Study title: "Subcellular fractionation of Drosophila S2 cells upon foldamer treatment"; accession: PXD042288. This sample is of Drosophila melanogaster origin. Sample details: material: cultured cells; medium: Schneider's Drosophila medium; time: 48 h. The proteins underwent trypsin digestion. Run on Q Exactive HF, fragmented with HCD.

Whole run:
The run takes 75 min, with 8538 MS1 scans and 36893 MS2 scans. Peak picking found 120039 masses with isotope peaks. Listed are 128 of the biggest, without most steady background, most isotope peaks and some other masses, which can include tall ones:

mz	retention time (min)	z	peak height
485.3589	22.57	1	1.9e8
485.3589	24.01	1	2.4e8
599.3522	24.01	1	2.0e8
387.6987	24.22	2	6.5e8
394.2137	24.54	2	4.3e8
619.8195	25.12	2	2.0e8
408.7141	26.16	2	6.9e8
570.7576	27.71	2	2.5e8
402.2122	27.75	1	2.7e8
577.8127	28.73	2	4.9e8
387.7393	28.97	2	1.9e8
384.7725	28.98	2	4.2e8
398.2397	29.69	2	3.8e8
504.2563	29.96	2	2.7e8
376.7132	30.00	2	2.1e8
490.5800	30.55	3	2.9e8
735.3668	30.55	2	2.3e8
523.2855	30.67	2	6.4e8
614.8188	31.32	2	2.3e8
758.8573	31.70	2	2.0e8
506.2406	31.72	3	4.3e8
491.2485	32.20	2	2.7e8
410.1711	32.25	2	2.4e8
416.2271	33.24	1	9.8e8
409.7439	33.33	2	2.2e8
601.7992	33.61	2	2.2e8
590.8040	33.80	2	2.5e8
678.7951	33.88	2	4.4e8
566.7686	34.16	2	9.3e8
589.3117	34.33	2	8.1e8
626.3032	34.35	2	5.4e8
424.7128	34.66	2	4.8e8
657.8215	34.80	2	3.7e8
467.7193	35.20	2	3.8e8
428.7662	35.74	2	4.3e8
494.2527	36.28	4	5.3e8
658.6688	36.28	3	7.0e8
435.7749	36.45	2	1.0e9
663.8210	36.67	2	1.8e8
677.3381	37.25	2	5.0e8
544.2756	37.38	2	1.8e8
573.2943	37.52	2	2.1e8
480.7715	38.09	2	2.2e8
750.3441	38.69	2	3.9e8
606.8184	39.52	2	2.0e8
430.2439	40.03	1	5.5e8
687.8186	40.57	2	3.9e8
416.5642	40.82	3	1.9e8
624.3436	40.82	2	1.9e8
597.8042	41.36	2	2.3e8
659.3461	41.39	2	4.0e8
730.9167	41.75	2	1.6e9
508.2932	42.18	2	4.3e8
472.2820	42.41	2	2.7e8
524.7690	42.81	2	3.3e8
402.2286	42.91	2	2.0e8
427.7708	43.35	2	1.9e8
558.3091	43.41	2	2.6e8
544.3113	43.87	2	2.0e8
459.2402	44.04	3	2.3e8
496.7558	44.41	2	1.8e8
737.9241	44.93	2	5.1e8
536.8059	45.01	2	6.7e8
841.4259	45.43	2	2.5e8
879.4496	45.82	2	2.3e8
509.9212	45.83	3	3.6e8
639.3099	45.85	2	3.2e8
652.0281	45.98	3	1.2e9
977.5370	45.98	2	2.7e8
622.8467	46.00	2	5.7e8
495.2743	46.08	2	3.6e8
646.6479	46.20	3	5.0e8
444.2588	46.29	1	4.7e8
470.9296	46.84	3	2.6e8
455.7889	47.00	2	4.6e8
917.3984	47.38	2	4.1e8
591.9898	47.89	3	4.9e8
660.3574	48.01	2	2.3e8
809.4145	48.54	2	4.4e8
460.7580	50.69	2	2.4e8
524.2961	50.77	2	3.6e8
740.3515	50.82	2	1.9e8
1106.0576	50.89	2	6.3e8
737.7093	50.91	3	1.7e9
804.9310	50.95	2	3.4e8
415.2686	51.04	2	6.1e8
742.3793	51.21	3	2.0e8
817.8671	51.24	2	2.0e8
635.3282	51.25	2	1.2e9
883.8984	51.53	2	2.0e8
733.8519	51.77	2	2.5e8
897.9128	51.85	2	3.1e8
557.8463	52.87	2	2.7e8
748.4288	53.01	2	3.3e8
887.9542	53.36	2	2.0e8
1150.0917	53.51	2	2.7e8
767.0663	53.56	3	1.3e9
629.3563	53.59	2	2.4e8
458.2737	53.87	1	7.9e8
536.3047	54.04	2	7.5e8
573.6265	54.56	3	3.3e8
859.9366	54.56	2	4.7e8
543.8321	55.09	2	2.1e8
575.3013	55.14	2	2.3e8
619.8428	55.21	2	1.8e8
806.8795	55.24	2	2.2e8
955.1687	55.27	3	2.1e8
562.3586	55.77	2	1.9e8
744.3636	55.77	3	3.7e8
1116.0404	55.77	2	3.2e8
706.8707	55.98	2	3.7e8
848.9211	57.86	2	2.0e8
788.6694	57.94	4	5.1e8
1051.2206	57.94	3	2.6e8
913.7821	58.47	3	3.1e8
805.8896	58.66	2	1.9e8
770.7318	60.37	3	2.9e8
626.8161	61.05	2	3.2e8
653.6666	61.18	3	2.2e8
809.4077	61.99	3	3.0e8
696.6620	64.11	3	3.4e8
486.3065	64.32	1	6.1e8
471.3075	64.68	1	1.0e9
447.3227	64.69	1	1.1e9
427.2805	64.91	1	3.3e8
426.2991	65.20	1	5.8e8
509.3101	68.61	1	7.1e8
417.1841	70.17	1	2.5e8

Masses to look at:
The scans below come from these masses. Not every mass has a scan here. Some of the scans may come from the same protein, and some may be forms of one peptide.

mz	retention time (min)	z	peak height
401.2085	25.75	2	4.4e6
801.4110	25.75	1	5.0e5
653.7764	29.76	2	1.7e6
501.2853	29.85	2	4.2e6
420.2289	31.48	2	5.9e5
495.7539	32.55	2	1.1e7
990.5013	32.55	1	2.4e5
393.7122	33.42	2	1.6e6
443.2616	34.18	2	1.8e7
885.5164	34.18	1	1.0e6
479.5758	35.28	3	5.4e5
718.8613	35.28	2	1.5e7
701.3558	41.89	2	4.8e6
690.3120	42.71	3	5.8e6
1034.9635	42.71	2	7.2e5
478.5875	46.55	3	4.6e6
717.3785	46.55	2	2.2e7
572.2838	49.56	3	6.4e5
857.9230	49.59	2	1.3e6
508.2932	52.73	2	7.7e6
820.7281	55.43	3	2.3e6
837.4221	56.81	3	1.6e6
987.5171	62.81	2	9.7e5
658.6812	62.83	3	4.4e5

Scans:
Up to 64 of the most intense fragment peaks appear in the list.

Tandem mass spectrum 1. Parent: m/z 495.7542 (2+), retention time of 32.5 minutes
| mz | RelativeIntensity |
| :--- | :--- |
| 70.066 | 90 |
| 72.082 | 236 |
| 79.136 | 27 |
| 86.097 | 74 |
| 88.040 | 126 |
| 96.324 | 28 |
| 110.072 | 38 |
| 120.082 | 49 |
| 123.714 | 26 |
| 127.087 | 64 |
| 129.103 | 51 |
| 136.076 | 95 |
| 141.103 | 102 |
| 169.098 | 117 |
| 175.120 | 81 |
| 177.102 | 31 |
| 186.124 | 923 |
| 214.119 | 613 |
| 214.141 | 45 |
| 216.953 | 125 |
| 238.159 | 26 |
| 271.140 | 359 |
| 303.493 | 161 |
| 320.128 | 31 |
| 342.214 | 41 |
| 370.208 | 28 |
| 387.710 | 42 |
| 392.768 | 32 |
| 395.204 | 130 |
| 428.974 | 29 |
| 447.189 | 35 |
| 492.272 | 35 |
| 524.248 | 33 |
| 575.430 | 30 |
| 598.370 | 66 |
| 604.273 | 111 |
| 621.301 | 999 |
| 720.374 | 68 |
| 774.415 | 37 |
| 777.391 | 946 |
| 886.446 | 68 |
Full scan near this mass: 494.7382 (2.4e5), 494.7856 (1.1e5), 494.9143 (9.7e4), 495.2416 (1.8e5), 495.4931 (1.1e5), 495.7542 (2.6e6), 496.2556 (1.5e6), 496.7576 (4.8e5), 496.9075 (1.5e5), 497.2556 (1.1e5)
Candidates:
1. NVGVPEGYR | 99%
Protein: Bifunctional phosphoribosylaminoimidazole carboxylase/phosphoribosylaminoimidazole succinocarboxamide synthetase (Paics, Q9I7S8)
Annotated peaks: 70.066 (immonium P); 72.082 (immonium V); 136.076 (immonium Y); 175.120 (y1); 186.124 (a2); 214.119 (b2); 271.140 (b3); 342.214 (a4); 370.208 (b4); 395.204 (y3); 447.189 (internal PEGY); 524.248 (y4); 604.273 (y5-17); 621.301 (y5); 720.374 (y6); 777.391 (y7)

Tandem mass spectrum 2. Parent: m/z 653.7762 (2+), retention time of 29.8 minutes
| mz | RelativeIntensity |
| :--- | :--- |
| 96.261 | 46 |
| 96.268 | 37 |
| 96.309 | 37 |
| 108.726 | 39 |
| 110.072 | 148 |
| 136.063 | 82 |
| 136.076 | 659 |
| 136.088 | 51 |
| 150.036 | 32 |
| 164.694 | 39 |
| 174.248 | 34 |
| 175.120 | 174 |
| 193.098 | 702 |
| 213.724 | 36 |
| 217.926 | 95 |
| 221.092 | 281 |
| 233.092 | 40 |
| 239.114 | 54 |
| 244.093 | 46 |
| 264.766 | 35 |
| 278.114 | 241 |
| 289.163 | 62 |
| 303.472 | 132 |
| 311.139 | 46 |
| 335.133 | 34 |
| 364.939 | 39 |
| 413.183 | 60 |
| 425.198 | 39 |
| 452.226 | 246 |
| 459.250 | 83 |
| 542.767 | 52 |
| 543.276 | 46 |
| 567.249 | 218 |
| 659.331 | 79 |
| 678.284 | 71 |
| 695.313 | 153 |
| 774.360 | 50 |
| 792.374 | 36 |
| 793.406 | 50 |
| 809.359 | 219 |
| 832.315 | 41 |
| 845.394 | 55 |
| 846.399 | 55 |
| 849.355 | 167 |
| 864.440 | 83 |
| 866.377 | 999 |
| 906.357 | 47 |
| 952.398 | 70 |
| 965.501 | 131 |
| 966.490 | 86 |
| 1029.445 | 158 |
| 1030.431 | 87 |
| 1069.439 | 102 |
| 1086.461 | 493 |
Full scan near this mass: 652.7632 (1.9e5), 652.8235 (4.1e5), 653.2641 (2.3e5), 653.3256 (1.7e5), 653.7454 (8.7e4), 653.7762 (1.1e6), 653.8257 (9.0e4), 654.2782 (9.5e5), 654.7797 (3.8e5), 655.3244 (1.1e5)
Candidates:
1. GYGYGNQDYNR | 99%
Protein: RH42907p (CG32032, Q8IGE3)
Annotated peaks: 136.076 (immonium Y); 175.120 (y1); 193.098 (a2); 221.092 (b2); 244.093 (internal QD); 278.114 (b3); 289.163 (y2); 335.133 (internal YGN); 452.226 (y3); 567.249 (y4); 678.284 (y5-17); 695.313 (y5); 809.359 (y6); 849.355 (y7-17); 866.377 (y7); 1029.445 (y8); 1069.439 (y9-17); 1086.461 (y9)

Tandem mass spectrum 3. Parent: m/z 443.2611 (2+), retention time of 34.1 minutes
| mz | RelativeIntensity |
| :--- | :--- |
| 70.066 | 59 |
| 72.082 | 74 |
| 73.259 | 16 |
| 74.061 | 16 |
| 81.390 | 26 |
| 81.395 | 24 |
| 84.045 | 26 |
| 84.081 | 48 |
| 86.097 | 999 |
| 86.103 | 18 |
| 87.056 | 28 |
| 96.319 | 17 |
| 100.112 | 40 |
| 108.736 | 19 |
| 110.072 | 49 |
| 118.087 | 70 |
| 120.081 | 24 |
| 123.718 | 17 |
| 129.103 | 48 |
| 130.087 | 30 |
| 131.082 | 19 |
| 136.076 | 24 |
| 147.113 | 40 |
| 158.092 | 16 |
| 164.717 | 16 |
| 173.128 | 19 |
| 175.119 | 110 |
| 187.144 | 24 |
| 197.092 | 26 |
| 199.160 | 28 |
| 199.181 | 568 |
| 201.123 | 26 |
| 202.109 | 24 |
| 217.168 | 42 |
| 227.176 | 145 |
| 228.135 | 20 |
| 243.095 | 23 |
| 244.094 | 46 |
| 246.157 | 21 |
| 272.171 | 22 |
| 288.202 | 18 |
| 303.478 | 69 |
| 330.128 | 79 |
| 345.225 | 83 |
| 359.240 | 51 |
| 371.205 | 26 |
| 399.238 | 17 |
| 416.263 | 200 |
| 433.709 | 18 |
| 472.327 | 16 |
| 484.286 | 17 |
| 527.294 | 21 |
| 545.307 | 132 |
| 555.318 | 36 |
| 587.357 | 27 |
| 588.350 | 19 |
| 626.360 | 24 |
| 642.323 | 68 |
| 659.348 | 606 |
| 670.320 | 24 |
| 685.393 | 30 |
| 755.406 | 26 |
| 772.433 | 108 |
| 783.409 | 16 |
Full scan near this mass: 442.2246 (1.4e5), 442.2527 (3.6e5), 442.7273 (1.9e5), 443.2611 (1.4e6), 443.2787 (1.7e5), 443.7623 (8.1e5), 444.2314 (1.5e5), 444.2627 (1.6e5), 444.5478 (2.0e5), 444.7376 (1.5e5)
Candidates:
1. LLNEAGIR | 99%
Protein: Bifunctional phosphoribosylaminoimidazole carboxylase/phosphoribosylaminoimidazole succinocarboxamide synthetase (Paics, Q9I7S8)
Annotated peaks: 84.045 (immonium E-18); 86.097 (immonium L/I); 87.056 (immonium N); 158.092 (y1-17); 175.119 (y1); 199.181 (a2); 227.176 (b2); 228.135 (internal LN); 244.094 (internal NE); 288.202 (y2); 345.225 (y3); 399.238 (y4-17); 416.263 (y4); 527.294 (y5-18); 545.307 (y5); 642.323 (y6-17); 659.348 (y6); 755.406 (y7-17); 772.433 (y7)

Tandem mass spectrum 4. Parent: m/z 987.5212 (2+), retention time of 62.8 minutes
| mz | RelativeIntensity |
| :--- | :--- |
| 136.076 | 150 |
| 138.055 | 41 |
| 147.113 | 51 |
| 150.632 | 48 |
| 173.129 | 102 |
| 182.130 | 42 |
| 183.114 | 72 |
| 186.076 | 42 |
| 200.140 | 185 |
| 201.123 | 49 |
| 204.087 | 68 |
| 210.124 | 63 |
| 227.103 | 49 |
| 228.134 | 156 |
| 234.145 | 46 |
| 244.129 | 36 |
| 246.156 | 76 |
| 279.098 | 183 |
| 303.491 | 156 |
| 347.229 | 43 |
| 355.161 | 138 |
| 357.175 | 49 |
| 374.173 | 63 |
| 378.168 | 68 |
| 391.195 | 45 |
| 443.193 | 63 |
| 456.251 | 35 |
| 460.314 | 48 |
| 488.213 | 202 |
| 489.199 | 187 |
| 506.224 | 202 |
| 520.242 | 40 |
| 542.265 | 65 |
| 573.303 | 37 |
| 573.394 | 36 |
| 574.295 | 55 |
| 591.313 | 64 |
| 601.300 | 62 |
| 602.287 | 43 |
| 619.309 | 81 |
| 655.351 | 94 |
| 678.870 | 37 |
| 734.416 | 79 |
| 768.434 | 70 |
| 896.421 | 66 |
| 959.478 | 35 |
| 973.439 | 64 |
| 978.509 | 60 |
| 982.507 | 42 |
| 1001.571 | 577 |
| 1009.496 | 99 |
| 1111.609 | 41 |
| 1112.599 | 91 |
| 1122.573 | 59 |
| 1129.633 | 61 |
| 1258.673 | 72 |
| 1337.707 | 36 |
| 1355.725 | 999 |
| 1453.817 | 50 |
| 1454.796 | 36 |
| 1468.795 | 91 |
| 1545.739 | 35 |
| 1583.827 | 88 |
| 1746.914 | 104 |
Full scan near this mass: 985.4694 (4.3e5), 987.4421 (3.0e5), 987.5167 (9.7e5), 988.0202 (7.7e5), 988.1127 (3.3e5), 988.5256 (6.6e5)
Candidates:
1. QVYDLPEQPGLC[+58.0055]LLLSK | 90%
Protein: Bifunctional phosphoribosylaminoimidazole carboxylase/phosphoribosylaminoimidazole succinocarboxamide synthetase (Paics, Q9I7S8)
Annotated peaks: 136.076 (immonium Y); 147.113 (y1); 173.129 (internal LS-28); 183.114 (internal LS-18); 200.140 (a2); 201.123 (internal LS); 210.124 (b2-18); 227.103 (internal PE); 228.134 (b2); 234.145 (y2); 279.098 (internal YD); 347.229 (y3); 355.161 (internal PEQ); 374.173 (b3-17); 378.168 (internal VYD); 391.195 (b3); 460.314 (y4); 488.213 (b4-18); 489.199 (b4-17); 506.224 (b4); 542.265 (internal PGLC[+58.0055]L); 573.394 (y5); 591.313 (a5); 601.300 (b5-18); 602.287 (b5-17); 619.309 (b5); 655.351 (internal PGLC[+58.0055]LL); 734.416 (y6); 978.509 (p-18(2+)); 1001.571 (y9); 1111.609 (y10-18); 1112.599 (y10-17); 1129.633 (y10); 1258.673 (y11); 1337.707 (y12-18); 1355.725 (y12); 1468.795 (y13); 1583.827 (y14); 1746.914 (y15)

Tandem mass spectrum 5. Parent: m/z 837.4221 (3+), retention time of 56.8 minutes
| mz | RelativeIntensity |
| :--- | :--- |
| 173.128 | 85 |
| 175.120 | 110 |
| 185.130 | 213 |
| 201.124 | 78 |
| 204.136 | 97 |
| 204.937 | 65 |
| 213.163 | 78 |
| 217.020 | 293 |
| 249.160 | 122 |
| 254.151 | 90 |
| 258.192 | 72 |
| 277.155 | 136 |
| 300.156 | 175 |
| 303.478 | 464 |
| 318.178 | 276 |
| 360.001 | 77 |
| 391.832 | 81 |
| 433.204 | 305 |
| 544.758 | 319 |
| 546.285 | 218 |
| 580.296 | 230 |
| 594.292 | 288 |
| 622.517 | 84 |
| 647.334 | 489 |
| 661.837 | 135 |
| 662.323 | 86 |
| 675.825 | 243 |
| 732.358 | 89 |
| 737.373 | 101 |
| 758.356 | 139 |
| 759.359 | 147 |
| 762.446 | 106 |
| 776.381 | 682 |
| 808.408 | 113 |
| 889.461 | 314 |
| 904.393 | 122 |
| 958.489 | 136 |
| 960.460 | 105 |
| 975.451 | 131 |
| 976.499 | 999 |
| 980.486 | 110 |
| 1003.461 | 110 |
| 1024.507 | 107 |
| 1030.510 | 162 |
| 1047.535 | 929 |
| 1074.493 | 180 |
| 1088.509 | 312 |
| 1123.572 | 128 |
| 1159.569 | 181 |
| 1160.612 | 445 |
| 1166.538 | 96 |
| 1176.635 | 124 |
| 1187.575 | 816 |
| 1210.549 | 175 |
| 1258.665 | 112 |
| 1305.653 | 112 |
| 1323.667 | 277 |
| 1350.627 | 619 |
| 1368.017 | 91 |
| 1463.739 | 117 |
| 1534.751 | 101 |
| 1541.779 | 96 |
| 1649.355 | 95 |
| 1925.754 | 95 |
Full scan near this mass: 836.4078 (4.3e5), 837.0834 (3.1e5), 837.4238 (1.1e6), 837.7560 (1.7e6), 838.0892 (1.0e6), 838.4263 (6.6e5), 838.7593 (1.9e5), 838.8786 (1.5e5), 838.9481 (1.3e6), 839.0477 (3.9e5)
Candidates:
1. LADLM[Oxidation]ERDQVYLASLETLDNGK | 99%
Protein: aldehyde dehydrogenase (NAD(+)) (Q4QPQ0)
Annotated peaks: 173.128 (internal SL-28); 185.130 (b2); 201.124 (internal SL); 204.136 (y2); 249.160 (internal YL-28); 277.155 (internal YL); 300.156 (b3); 318.178 (y3); 433.204 (y4); 544.758 (b9(2+)); 546.285 (y5); 594.292 (b10(2+)); 647.334 (y6); 675.825 (b11(2+)); 732.358 (b12(2+)); 758.356 (y7-18); 759.359 (y7-17); 776.381 (y7); 889.461 (y8); 958.489 (y9-18); 960.460 (b8); 976.499 (y9); 1024.507 (b9-64); 1030.510 (y10-17); 1047.535 (y10); 1088.509 (b9); 1123.572 (b10-64); 1160.612 (y11); 1187.575 (b10); 1305.653 (y12-18); 1323.667 (y12); 1350.627 (b11); 1463.739 (b12); 1534.751 (b13)

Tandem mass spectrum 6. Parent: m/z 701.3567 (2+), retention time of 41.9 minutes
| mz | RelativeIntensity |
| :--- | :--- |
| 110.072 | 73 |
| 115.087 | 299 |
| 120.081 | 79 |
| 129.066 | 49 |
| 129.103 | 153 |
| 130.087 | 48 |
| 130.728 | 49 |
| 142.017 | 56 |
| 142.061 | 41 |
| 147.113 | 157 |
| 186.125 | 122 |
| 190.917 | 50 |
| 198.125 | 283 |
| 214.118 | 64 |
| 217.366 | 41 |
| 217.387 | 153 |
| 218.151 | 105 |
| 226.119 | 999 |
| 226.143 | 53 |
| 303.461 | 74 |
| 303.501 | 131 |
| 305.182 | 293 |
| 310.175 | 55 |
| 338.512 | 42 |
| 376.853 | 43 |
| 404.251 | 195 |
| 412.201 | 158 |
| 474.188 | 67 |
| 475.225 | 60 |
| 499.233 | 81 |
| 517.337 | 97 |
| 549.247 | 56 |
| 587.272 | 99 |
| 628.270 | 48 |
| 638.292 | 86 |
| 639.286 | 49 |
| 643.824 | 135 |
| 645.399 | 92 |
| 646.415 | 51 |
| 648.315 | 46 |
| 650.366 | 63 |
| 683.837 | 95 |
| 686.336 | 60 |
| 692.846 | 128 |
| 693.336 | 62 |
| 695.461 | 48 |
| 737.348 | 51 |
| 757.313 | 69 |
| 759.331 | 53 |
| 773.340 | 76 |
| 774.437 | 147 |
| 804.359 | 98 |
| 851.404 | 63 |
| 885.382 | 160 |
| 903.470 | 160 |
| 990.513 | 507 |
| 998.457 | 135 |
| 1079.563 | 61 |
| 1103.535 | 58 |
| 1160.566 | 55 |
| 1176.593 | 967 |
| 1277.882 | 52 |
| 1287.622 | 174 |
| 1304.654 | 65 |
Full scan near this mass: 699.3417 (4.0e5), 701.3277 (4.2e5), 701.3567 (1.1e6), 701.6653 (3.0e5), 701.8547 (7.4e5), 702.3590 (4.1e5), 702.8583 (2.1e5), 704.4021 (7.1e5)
Candidates:
1. PQWSEEQIVSAK | 99%
Protein: Bifunctional phosphoribosylaminoimidazole carboxylase/phosphoribosylaminoimidazole succinocarboxamide synthetase (Paics, Q9I7S8)
Annotated peaks: 129.103 (y1-18); 130.087 (y1-17); 147.113 (y1); 198.125 (a2); 218.151 (y2); 226.119 (b2); 305.182 (y3); 404.251 (y4); 412.201 (b3); 499.233 (b4); 517.337 (y5); 628.270 (b5); 643.824 (y11-18(2+)); 645.399 (y6); 692.846 (p-17(2+)); 757.313 (b6); 774.437 (y7); 885.382 (b7); 903.470 (y8); 990.513 (y9); 998.457 (b8); 1176.593 (y10); 1287.622 (y11-17); 1304.654 (y11)

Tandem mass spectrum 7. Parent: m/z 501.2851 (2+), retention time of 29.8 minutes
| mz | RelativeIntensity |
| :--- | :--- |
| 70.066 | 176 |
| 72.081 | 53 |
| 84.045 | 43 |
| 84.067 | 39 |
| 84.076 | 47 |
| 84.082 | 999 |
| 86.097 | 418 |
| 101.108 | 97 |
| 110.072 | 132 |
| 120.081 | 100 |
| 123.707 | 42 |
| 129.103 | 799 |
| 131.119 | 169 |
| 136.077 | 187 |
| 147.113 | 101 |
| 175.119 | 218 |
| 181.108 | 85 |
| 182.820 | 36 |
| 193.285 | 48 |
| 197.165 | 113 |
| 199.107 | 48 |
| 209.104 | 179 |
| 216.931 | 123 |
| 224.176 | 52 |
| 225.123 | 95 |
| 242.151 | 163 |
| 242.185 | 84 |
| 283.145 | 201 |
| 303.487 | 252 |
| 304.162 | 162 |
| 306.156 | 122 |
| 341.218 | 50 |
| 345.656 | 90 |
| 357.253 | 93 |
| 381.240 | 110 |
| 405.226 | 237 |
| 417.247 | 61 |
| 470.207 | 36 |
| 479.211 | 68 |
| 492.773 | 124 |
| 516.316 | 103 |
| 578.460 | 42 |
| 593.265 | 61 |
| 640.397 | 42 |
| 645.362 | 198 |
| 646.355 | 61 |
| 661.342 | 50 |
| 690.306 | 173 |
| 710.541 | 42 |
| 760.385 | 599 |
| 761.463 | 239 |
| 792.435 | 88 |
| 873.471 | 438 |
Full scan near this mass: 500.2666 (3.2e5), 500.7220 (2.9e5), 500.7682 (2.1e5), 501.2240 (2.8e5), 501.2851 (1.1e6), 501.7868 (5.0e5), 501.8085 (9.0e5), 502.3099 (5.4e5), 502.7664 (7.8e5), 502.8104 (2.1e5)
Candidates:
1. KLDEVIER | 99%
Protein: aldehyde dehydrogenase (NAD(+)) (Q4QPQ0)
Annotated peaks: 72.081 (immonium V); 84.045 (immonium E-18); 84.082 (immonium K-17); 86.097 (immonium L/I); 101.108 (a1); 175.119 (y1); 224.176 (b2-18); 242.185 (b2); 304.162 (y2); 405.226 (b7-18(2+)); 417.247 (y3); 492.773 (p-17(2+)); 516.316 (y4); 645.362 (y5); 760.385 (y6); 873.471 (y7)

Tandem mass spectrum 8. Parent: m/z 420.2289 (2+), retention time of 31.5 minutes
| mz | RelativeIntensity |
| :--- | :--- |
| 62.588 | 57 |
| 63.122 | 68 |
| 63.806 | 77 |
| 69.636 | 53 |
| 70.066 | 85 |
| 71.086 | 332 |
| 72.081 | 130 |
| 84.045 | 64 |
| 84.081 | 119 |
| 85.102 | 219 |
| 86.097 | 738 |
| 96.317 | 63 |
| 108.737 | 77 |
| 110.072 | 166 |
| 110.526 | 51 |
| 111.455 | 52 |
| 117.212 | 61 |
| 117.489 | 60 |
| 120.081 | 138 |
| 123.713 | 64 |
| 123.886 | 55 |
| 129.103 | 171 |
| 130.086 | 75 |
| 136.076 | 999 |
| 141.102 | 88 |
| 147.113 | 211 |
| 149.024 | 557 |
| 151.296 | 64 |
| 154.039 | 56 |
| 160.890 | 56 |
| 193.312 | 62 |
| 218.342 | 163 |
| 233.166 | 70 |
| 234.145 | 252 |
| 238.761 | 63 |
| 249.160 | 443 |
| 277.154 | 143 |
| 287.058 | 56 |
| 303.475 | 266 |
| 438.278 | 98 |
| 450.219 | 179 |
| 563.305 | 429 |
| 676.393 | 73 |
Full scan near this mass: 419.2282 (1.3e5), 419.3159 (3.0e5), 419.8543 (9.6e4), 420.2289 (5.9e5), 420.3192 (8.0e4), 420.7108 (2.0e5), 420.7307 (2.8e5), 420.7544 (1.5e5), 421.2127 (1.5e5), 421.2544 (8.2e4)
Candidates:
1. YLLSESK | 99%
Protein: Ero1-like protein (Ero1L, Q9V3A6)
Annotated peaks: 84.045 (immonium E-18); 84.081 (immonium K-17); 86.097 (immonium L/I); 129.103 (y1-18); 130.086 (y1-17); 136.076 (immonium Y); 147.113 (y1); 234.145 (y2); 249.160 (a2); 277.154 (b2); 450.219 (y4); 563.305 (y5); 676.393 (y6)

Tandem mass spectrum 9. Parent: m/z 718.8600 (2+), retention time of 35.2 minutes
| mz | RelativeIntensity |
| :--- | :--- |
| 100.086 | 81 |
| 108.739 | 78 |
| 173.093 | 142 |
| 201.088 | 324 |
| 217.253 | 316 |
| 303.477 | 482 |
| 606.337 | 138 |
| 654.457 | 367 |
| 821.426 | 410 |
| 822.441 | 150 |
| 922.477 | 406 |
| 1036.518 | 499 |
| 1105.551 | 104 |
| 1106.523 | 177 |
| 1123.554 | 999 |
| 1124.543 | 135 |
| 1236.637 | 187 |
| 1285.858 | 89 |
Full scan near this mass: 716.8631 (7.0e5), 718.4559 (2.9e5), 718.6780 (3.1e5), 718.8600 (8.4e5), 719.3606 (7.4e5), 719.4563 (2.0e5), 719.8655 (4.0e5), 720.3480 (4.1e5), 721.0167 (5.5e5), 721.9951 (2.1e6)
Candidates:
1. AEISNTTNGQVFR | 99%
Protein: Bifunctional phosphoribosylaminoimidazole carboxylase/phosphoribosylaminoimidazole succinocarboxamide synthetase (Paics, Q9I7S8)
Annotated peaks: 173.093 (a2); 201.088 (b2); 606.337 (y5); 821.426 (y7); 922.477 (y8); 1036.518 (y9); 1105.551 (y10-18); 1106.523 (y10-17); 1123.554 (y10); 1236.637 (y11)

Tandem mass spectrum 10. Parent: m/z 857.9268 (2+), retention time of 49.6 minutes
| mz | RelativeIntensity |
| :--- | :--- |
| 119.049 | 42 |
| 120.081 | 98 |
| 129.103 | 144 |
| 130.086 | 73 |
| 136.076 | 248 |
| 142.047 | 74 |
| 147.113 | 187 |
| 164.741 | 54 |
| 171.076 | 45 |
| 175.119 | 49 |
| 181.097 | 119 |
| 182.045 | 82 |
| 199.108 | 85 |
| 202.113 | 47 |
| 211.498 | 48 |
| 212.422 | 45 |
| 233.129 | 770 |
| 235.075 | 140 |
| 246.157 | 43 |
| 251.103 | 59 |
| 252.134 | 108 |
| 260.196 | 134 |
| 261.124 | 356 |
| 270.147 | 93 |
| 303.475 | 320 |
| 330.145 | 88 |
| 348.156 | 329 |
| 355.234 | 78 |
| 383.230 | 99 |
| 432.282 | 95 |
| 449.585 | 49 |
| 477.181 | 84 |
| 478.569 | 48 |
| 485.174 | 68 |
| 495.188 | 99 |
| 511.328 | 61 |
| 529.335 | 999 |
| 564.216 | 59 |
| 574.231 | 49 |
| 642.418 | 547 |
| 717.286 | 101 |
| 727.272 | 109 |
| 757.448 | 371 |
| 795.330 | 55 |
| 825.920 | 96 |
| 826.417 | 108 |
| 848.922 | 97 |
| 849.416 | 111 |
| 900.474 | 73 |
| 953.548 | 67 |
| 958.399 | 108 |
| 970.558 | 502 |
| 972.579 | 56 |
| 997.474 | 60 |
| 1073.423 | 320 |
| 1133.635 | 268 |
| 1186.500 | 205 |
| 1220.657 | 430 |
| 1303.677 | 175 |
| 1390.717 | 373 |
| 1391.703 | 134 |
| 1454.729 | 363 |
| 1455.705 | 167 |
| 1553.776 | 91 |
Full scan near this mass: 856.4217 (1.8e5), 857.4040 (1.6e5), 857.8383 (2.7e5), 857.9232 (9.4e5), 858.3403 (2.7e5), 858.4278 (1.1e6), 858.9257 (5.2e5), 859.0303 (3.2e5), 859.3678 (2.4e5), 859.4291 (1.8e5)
Candidates:
1. PYSM[Oxidation]SYNVDLPTAIK | 90%
Protein: aldehyde dehydrogenase (NAD(+)) (Q4QPQ0)
Annotated peaks: 129.103 (y1-18); 130.086 (y1-17); 136.076 (immonium Y); 147.113 (y1); 181.097 (internal PT-18); 199.108 (internal PT); 233.129 (a2); 235.075 (internal SM[Oxidation]); 251.103 (internal YS); 252.134 (internal PTA-18); 260.196 (y2); 261.124 (b2); 270.147 (internal PTA); 330.145 (b3-18); 348.156 (b3); 383.230 (internal LPTA); 432.282 (y4); 477.181 (b4-18); 485.174 (internal YSM[Oxidation]S); 495.188 (b4); 511.328 (y5-18); 529.335 (y5); 564.216 (b5-18); 642.418 (y6); 727.272 (b6-18); 757.448 (y7); 795.330 (b7-64); 825.920 (p-64(2+)); 826.417 (p-64(2+)+i); 848.922 (p-18(2+)); 849.416 (p-17(2+)); 958.399 (b8); 970.558 (y9); 1073.423 (b9); 1133.635 (y10); 1186.500 (b10); 1220.657 (y11); 1390.717 (y13-64); 1454.729 (y13)

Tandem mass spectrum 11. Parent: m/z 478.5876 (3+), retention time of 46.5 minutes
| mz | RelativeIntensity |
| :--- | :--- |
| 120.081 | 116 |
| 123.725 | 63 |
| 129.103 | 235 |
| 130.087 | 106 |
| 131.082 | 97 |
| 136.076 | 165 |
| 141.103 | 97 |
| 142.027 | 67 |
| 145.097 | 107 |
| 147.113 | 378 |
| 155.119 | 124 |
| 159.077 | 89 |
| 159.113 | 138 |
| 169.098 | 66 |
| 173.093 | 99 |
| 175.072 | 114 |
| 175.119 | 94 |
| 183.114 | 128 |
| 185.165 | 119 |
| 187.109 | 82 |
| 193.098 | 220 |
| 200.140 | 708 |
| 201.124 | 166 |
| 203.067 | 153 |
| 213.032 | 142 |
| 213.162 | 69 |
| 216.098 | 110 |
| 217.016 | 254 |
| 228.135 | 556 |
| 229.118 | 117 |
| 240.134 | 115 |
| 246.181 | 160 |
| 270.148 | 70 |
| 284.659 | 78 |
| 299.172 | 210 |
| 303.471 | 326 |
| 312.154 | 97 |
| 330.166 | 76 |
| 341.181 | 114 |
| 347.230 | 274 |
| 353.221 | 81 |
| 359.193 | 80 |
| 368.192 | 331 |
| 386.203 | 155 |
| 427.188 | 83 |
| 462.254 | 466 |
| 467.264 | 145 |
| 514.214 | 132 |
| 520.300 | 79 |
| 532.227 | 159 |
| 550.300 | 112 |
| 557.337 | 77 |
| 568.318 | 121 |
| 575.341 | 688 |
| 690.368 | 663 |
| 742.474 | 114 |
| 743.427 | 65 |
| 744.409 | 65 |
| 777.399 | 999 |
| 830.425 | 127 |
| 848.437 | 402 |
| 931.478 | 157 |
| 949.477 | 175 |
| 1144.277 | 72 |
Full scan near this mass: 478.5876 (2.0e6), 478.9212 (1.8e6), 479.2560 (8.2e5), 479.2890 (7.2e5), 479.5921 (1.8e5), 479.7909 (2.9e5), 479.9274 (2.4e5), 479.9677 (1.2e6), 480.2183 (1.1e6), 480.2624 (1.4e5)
Candidates:
1. NLASVTASDLDTVK | 99%
Protein: Bifunctional phosphoribosylaminoimidazole carboxylase/phosphoribosylaminoimidazole succinocarboxamide synthetase (Paics, Q9I7S8)
Annotated peaks: 129.103 (y1-18); 130.087 (y1-17); 131.082 (internal AS-28); 145.097 (internal TA-28); 147.113 (y1); 159.077 (internal AS); 159.113 (internal SV-28); 169.098 (internal SV-18); 173.093 (internal TA); 175.072 (internal SD-28); 183.114 (internal VT-18); 187.109 (internal SV); 200.140 (a2); 201.124 (internal VT); 203.067 (internal SD); 228.135 (b2); 229.118 (internal DL); 246.181 (y2); 299.172 (b3); 312.154 (internal LDT-18); 330.166 (internal LDT); 347.230 (y3); 359.193 (internal ASVT); 368.192 (b4-18); 386.203 (b4); 462.254 (y4); 467.264 (b5-18); 575.341 (y5); 690.368 (y6); 777.399 (y7); 830.425 (y8-18); 848.437 (y8); 931.478 (y9-18); 949.477 (y9)

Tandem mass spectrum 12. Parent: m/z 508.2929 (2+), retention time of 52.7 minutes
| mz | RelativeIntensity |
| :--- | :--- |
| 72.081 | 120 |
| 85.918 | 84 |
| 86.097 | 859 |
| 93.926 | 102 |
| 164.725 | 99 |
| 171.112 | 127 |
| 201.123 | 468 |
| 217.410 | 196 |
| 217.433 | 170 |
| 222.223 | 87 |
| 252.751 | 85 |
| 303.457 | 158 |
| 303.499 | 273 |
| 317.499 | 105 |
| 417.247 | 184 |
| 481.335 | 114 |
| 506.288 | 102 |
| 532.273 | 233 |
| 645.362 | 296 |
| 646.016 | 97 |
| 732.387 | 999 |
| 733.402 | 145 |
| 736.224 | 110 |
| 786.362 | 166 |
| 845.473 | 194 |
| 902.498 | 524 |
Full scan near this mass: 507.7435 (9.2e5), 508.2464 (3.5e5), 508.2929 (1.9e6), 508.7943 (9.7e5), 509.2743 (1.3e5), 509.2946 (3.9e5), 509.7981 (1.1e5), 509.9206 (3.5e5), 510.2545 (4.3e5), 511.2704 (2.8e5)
Candidates:
1. LGLSLDELR | 99%
Protein: RH42907p (CG32032, Q8IGE3)
Annotated peaks: 86.097 (immonium L/I); 171.112 (b2); 201.123 (internal LS); 417.247 (y3); 532.273 (y4); 645.362 (y5); 732.387 (y6); 845.473 (y7); 902.498 (y8)

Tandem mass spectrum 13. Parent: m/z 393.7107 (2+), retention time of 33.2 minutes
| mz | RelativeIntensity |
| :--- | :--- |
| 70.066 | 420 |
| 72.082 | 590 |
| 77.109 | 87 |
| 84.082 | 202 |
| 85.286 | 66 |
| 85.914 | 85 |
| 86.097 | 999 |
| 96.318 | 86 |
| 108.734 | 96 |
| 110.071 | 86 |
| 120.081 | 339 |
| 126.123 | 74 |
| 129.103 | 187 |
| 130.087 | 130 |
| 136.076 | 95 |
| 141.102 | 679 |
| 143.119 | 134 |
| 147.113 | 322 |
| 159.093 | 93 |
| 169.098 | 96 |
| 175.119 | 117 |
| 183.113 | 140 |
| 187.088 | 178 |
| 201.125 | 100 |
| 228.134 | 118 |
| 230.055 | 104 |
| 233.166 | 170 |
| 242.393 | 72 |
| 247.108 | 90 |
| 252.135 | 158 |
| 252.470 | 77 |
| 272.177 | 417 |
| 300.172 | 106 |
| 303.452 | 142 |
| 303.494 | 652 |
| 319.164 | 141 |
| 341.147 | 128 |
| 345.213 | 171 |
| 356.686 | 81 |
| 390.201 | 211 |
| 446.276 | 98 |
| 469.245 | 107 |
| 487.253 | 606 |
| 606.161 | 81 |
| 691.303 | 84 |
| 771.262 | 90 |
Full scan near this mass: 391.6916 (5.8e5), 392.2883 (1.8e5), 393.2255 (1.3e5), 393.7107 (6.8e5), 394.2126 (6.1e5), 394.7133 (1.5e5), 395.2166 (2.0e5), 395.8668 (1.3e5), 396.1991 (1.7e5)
Candidates:
1. LWPAGDK | 95%
Protein: Bifunctional phosphoribosylaminoimidazole carboxylase/phosphoribosylaminoimidazole succinocarboxamide synthetase (Paics, Q9I7S8)
Annotated peaks: 70.066 (immonium P); 84.082 (immonium K-17); 86.097 (immonium L/I); 129.103 (y1-18); 130.087 (y1-17); 141.102 (internal PA-28); 147.113 (y1); 159.093 (immonium W); 169.098 (internal PA); 187.088 (y4-17(2+)); 272.177 (a2); 300.172 (b2); 319.164 (y3); 341.147 (internal PAGD); 390.201 (y4); 469.245 (y5-18); 487.253 (y5)

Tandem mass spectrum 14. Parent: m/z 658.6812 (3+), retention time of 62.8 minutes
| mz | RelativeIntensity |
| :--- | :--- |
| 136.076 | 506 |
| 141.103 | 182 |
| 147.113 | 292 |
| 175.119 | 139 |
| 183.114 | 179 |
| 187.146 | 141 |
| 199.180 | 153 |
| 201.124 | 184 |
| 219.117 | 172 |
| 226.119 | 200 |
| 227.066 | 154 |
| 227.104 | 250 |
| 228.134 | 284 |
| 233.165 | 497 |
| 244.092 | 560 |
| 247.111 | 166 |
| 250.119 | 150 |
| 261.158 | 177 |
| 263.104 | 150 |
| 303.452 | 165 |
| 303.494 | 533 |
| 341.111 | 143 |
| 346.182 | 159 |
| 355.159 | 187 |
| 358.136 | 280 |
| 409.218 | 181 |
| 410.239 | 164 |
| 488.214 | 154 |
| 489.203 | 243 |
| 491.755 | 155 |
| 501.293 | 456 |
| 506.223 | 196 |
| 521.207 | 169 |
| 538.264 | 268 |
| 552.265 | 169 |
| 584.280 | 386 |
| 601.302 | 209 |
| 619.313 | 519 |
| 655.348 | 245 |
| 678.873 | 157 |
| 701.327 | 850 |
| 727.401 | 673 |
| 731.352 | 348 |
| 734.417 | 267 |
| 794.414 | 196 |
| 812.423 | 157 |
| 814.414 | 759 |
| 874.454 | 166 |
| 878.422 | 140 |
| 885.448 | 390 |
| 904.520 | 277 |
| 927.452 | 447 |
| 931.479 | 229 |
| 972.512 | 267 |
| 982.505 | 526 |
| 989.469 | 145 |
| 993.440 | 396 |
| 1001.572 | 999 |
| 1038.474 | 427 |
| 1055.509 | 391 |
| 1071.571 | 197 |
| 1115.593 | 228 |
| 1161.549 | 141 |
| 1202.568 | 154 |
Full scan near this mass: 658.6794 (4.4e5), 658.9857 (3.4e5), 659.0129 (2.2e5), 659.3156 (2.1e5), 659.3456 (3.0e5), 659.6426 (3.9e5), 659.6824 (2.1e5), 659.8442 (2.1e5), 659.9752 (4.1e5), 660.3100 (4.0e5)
The same neutral mass as scan 4, at another charge and at about the same time. The peaks in common include that scan's b2, b4, b5, y1, y6 and y9.
Candidates:
1. QVYDLPEQPGLC[+58.0055]LLLSK | 90%
Protein: Bifunctional phosphoribosylaminoimidazole carboxylase/phosphoribosylaminoimidazole succinocarboxamide synthetase (Paics, Q9I7S8)
Annotated peaks: 136.076 (immonium Y); 147.113 (y1); 228.134 (b2); 488.214 (b4-18); 489.203 (b4-17); 501.293 (y9(2+)); 506.223 (b4); 601.302 (b5-18); 619.313 (b5); 655.348 (internal PGLC[+58.0055]LL); 734.417 (y6); 904.520 (y8); 1001.572 (y9)

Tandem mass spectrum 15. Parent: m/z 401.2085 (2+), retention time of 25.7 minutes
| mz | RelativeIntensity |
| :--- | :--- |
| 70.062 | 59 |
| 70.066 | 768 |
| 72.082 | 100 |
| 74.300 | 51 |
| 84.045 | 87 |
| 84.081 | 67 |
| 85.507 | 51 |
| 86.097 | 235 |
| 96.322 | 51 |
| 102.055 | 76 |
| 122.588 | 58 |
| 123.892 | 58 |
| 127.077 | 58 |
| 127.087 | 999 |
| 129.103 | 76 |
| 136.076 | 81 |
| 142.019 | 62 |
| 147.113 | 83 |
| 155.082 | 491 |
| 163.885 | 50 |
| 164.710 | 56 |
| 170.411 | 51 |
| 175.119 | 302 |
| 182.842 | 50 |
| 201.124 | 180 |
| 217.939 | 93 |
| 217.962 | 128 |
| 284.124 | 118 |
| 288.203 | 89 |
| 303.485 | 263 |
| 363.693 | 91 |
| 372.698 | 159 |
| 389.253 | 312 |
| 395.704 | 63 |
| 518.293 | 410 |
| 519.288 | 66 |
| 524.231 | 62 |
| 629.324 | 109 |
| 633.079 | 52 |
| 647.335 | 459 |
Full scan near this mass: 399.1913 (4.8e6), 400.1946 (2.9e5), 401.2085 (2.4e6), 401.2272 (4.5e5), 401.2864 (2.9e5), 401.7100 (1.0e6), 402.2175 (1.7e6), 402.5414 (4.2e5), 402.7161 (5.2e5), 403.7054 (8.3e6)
Candidates:
1. GPEETLR | 99%
Protein: Bifunctional phosphoribosylaminoimidazole carboxylase/phosphoribosylaminoimidazole succinocarboxamide synthetase (Paics, Q9I7S8)
Annotated peaks: 70.066 (immonium P); 84.045 (immonium E-18); 86.097 (immonium L/I); 102.055 (immonium E); 127.087 (a2); 155.082 (b2); 175.119 (y1); 284.124 (b3); 288.203 (y2); 363.693 (y6-18(2+)); 372.698 (y6(2+)); 389.253 (y3); 518.293 (y4); 629.324 (y5-18); 647.335 (y5)

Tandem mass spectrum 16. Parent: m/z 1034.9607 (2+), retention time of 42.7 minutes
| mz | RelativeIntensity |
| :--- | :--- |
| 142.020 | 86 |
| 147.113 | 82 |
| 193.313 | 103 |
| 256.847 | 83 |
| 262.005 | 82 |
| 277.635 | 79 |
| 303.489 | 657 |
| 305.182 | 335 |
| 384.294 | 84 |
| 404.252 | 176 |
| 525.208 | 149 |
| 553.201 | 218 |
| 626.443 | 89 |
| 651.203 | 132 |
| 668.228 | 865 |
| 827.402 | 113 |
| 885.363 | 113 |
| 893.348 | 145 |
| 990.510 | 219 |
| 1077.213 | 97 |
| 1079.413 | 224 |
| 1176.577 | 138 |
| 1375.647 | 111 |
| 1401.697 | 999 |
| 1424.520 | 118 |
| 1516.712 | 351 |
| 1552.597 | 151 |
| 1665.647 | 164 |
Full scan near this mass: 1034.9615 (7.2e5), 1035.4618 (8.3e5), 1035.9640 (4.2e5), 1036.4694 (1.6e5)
Against scan 6, this peptide measures about 667.21 Da heavier. Recurring here: that scan's y1, y3, y4, y9 and y10. Shifted by that mass: scan 6's b2 to 893.348 (b8 here), b3 to 1079.413 (b9 here), b6 to 1424.520 (b12 here), b7 to 1552.597 (b13 here), b8 to 1665.647 (b14 here).
Candidates:
1. DDANHDPQWSEEQIVSAK | 99%
Protein: Bifunctional phosphoribosylaminoimidazole carboxylase/phosphoribosylaminoimidazole succinocarboxamide synthetase (Paics, Q9I7S8)
Annotated peaks: 147.113 (y1); 305.182 (y3); 404.252 (y4); 525.208 (a5); 553.201 (b5); 651.203 (b6-17); 668.228 (b6); 827.402 (y14(2+)); 893.348 (b8); 990.510 (y9); 1079.413 (b9); 1176.577 (y10); 1401.697 (y12); 1424.520 (b12); 1516.712 (y13); 1552.597 (b13); 1665.647 (b14)

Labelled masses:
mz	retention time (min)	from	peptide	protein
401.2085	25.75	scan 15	GPEETLR	Paics
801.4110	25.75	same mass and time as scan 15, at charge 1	GPEETLR	Paics
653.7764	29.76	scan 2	GYGYGNQDYNR	RH42907p (Q8IGE3)
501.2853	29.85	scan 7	KLDEVIER	aldehyde dehydrogenase (NAD(+)) (Q4QPQ0)
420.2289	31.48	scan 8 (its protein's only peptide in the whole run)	YLLSESK	Ero1L (rests on one peptide)
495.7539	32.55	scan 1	NVGVPEGYR	Paics
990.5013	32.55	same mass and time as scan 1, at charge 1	NVGVPEGYR	Paics
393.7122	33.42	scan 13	LWPAGDK	Paics
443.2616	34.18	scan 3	LLNEAGIR	Paics
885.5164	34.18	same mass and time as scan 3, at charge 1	LLNEAGIR	Paics
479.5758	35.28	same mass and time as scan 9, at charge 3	AEISNTTNGQVFR	Paics
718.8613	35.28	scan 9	AEISNTTNGQVFR	Paics
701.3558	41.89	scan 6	PQWSEEQIVSAK	Paics
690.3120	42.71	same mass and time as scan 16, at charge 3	DDANHDPQWSEEQIVSAK	Paics
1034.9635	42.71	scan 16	DDANHDPQWSEEQIVSAK	Paics
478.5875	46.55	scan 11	NLASVTASDLDTVK	Paics
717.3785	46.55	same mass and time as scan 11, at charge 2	NLASVTASDLDTVK	Paics
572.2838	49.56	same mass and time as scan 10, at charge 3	PYSM[Oxidation]SYNVDLPTAIK	aldehyde dehydrogenase (NAD(+)) (Q4QPQ0)
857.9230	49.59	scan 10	PYSM[Oxidation]SYNVDLPTAIK	aldehyde dehydrogenase (NAD(+)) (Q4QPQ0)
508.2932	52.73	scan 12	LGLSLDELR	RH42907p (Q8IGE3)
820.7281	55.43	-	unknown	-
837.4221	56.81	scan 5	LADLM[Oxidation]ERDQVYLASLETLDNGK	aldehyde dehydrogenase (NAD(+)) (Q4QPQ0)
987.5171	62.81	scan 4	QVYDLPEQPGLC[+58.0055]LLLSK	Paics
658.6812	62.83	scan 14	QVYDLPEQPGLC[+58.0055]LLLSK	Paics

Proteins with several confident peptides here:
- Scans 1, 3, 4, 6, 9, 11, 13, 14, 15 and 16: 9 peptides of Bifunctional phosphoribosylaminoimidazole carboxylase/phosphoribosylaminoimidazole succinocarboxamide synthetase (Paics, Q9I7S8). These scans cover residues 25-41, 59-79, 117-125, 137-154, 220-226, 237-250 and 308-314 of its 429 residues.
- Scans 2 and 12: 2 peptides of RH42907p (CG32032, Q8IGE3). These scans cover residues 131-141 and 255-263 of its 311 residues.
- Scans 5, 7 and 10: 3 peptides of aldehyde dehydrogenase (NAD(+)) (Q4QPQ0). These scans cover residues 154-190 and 475-482 of its 563 residues.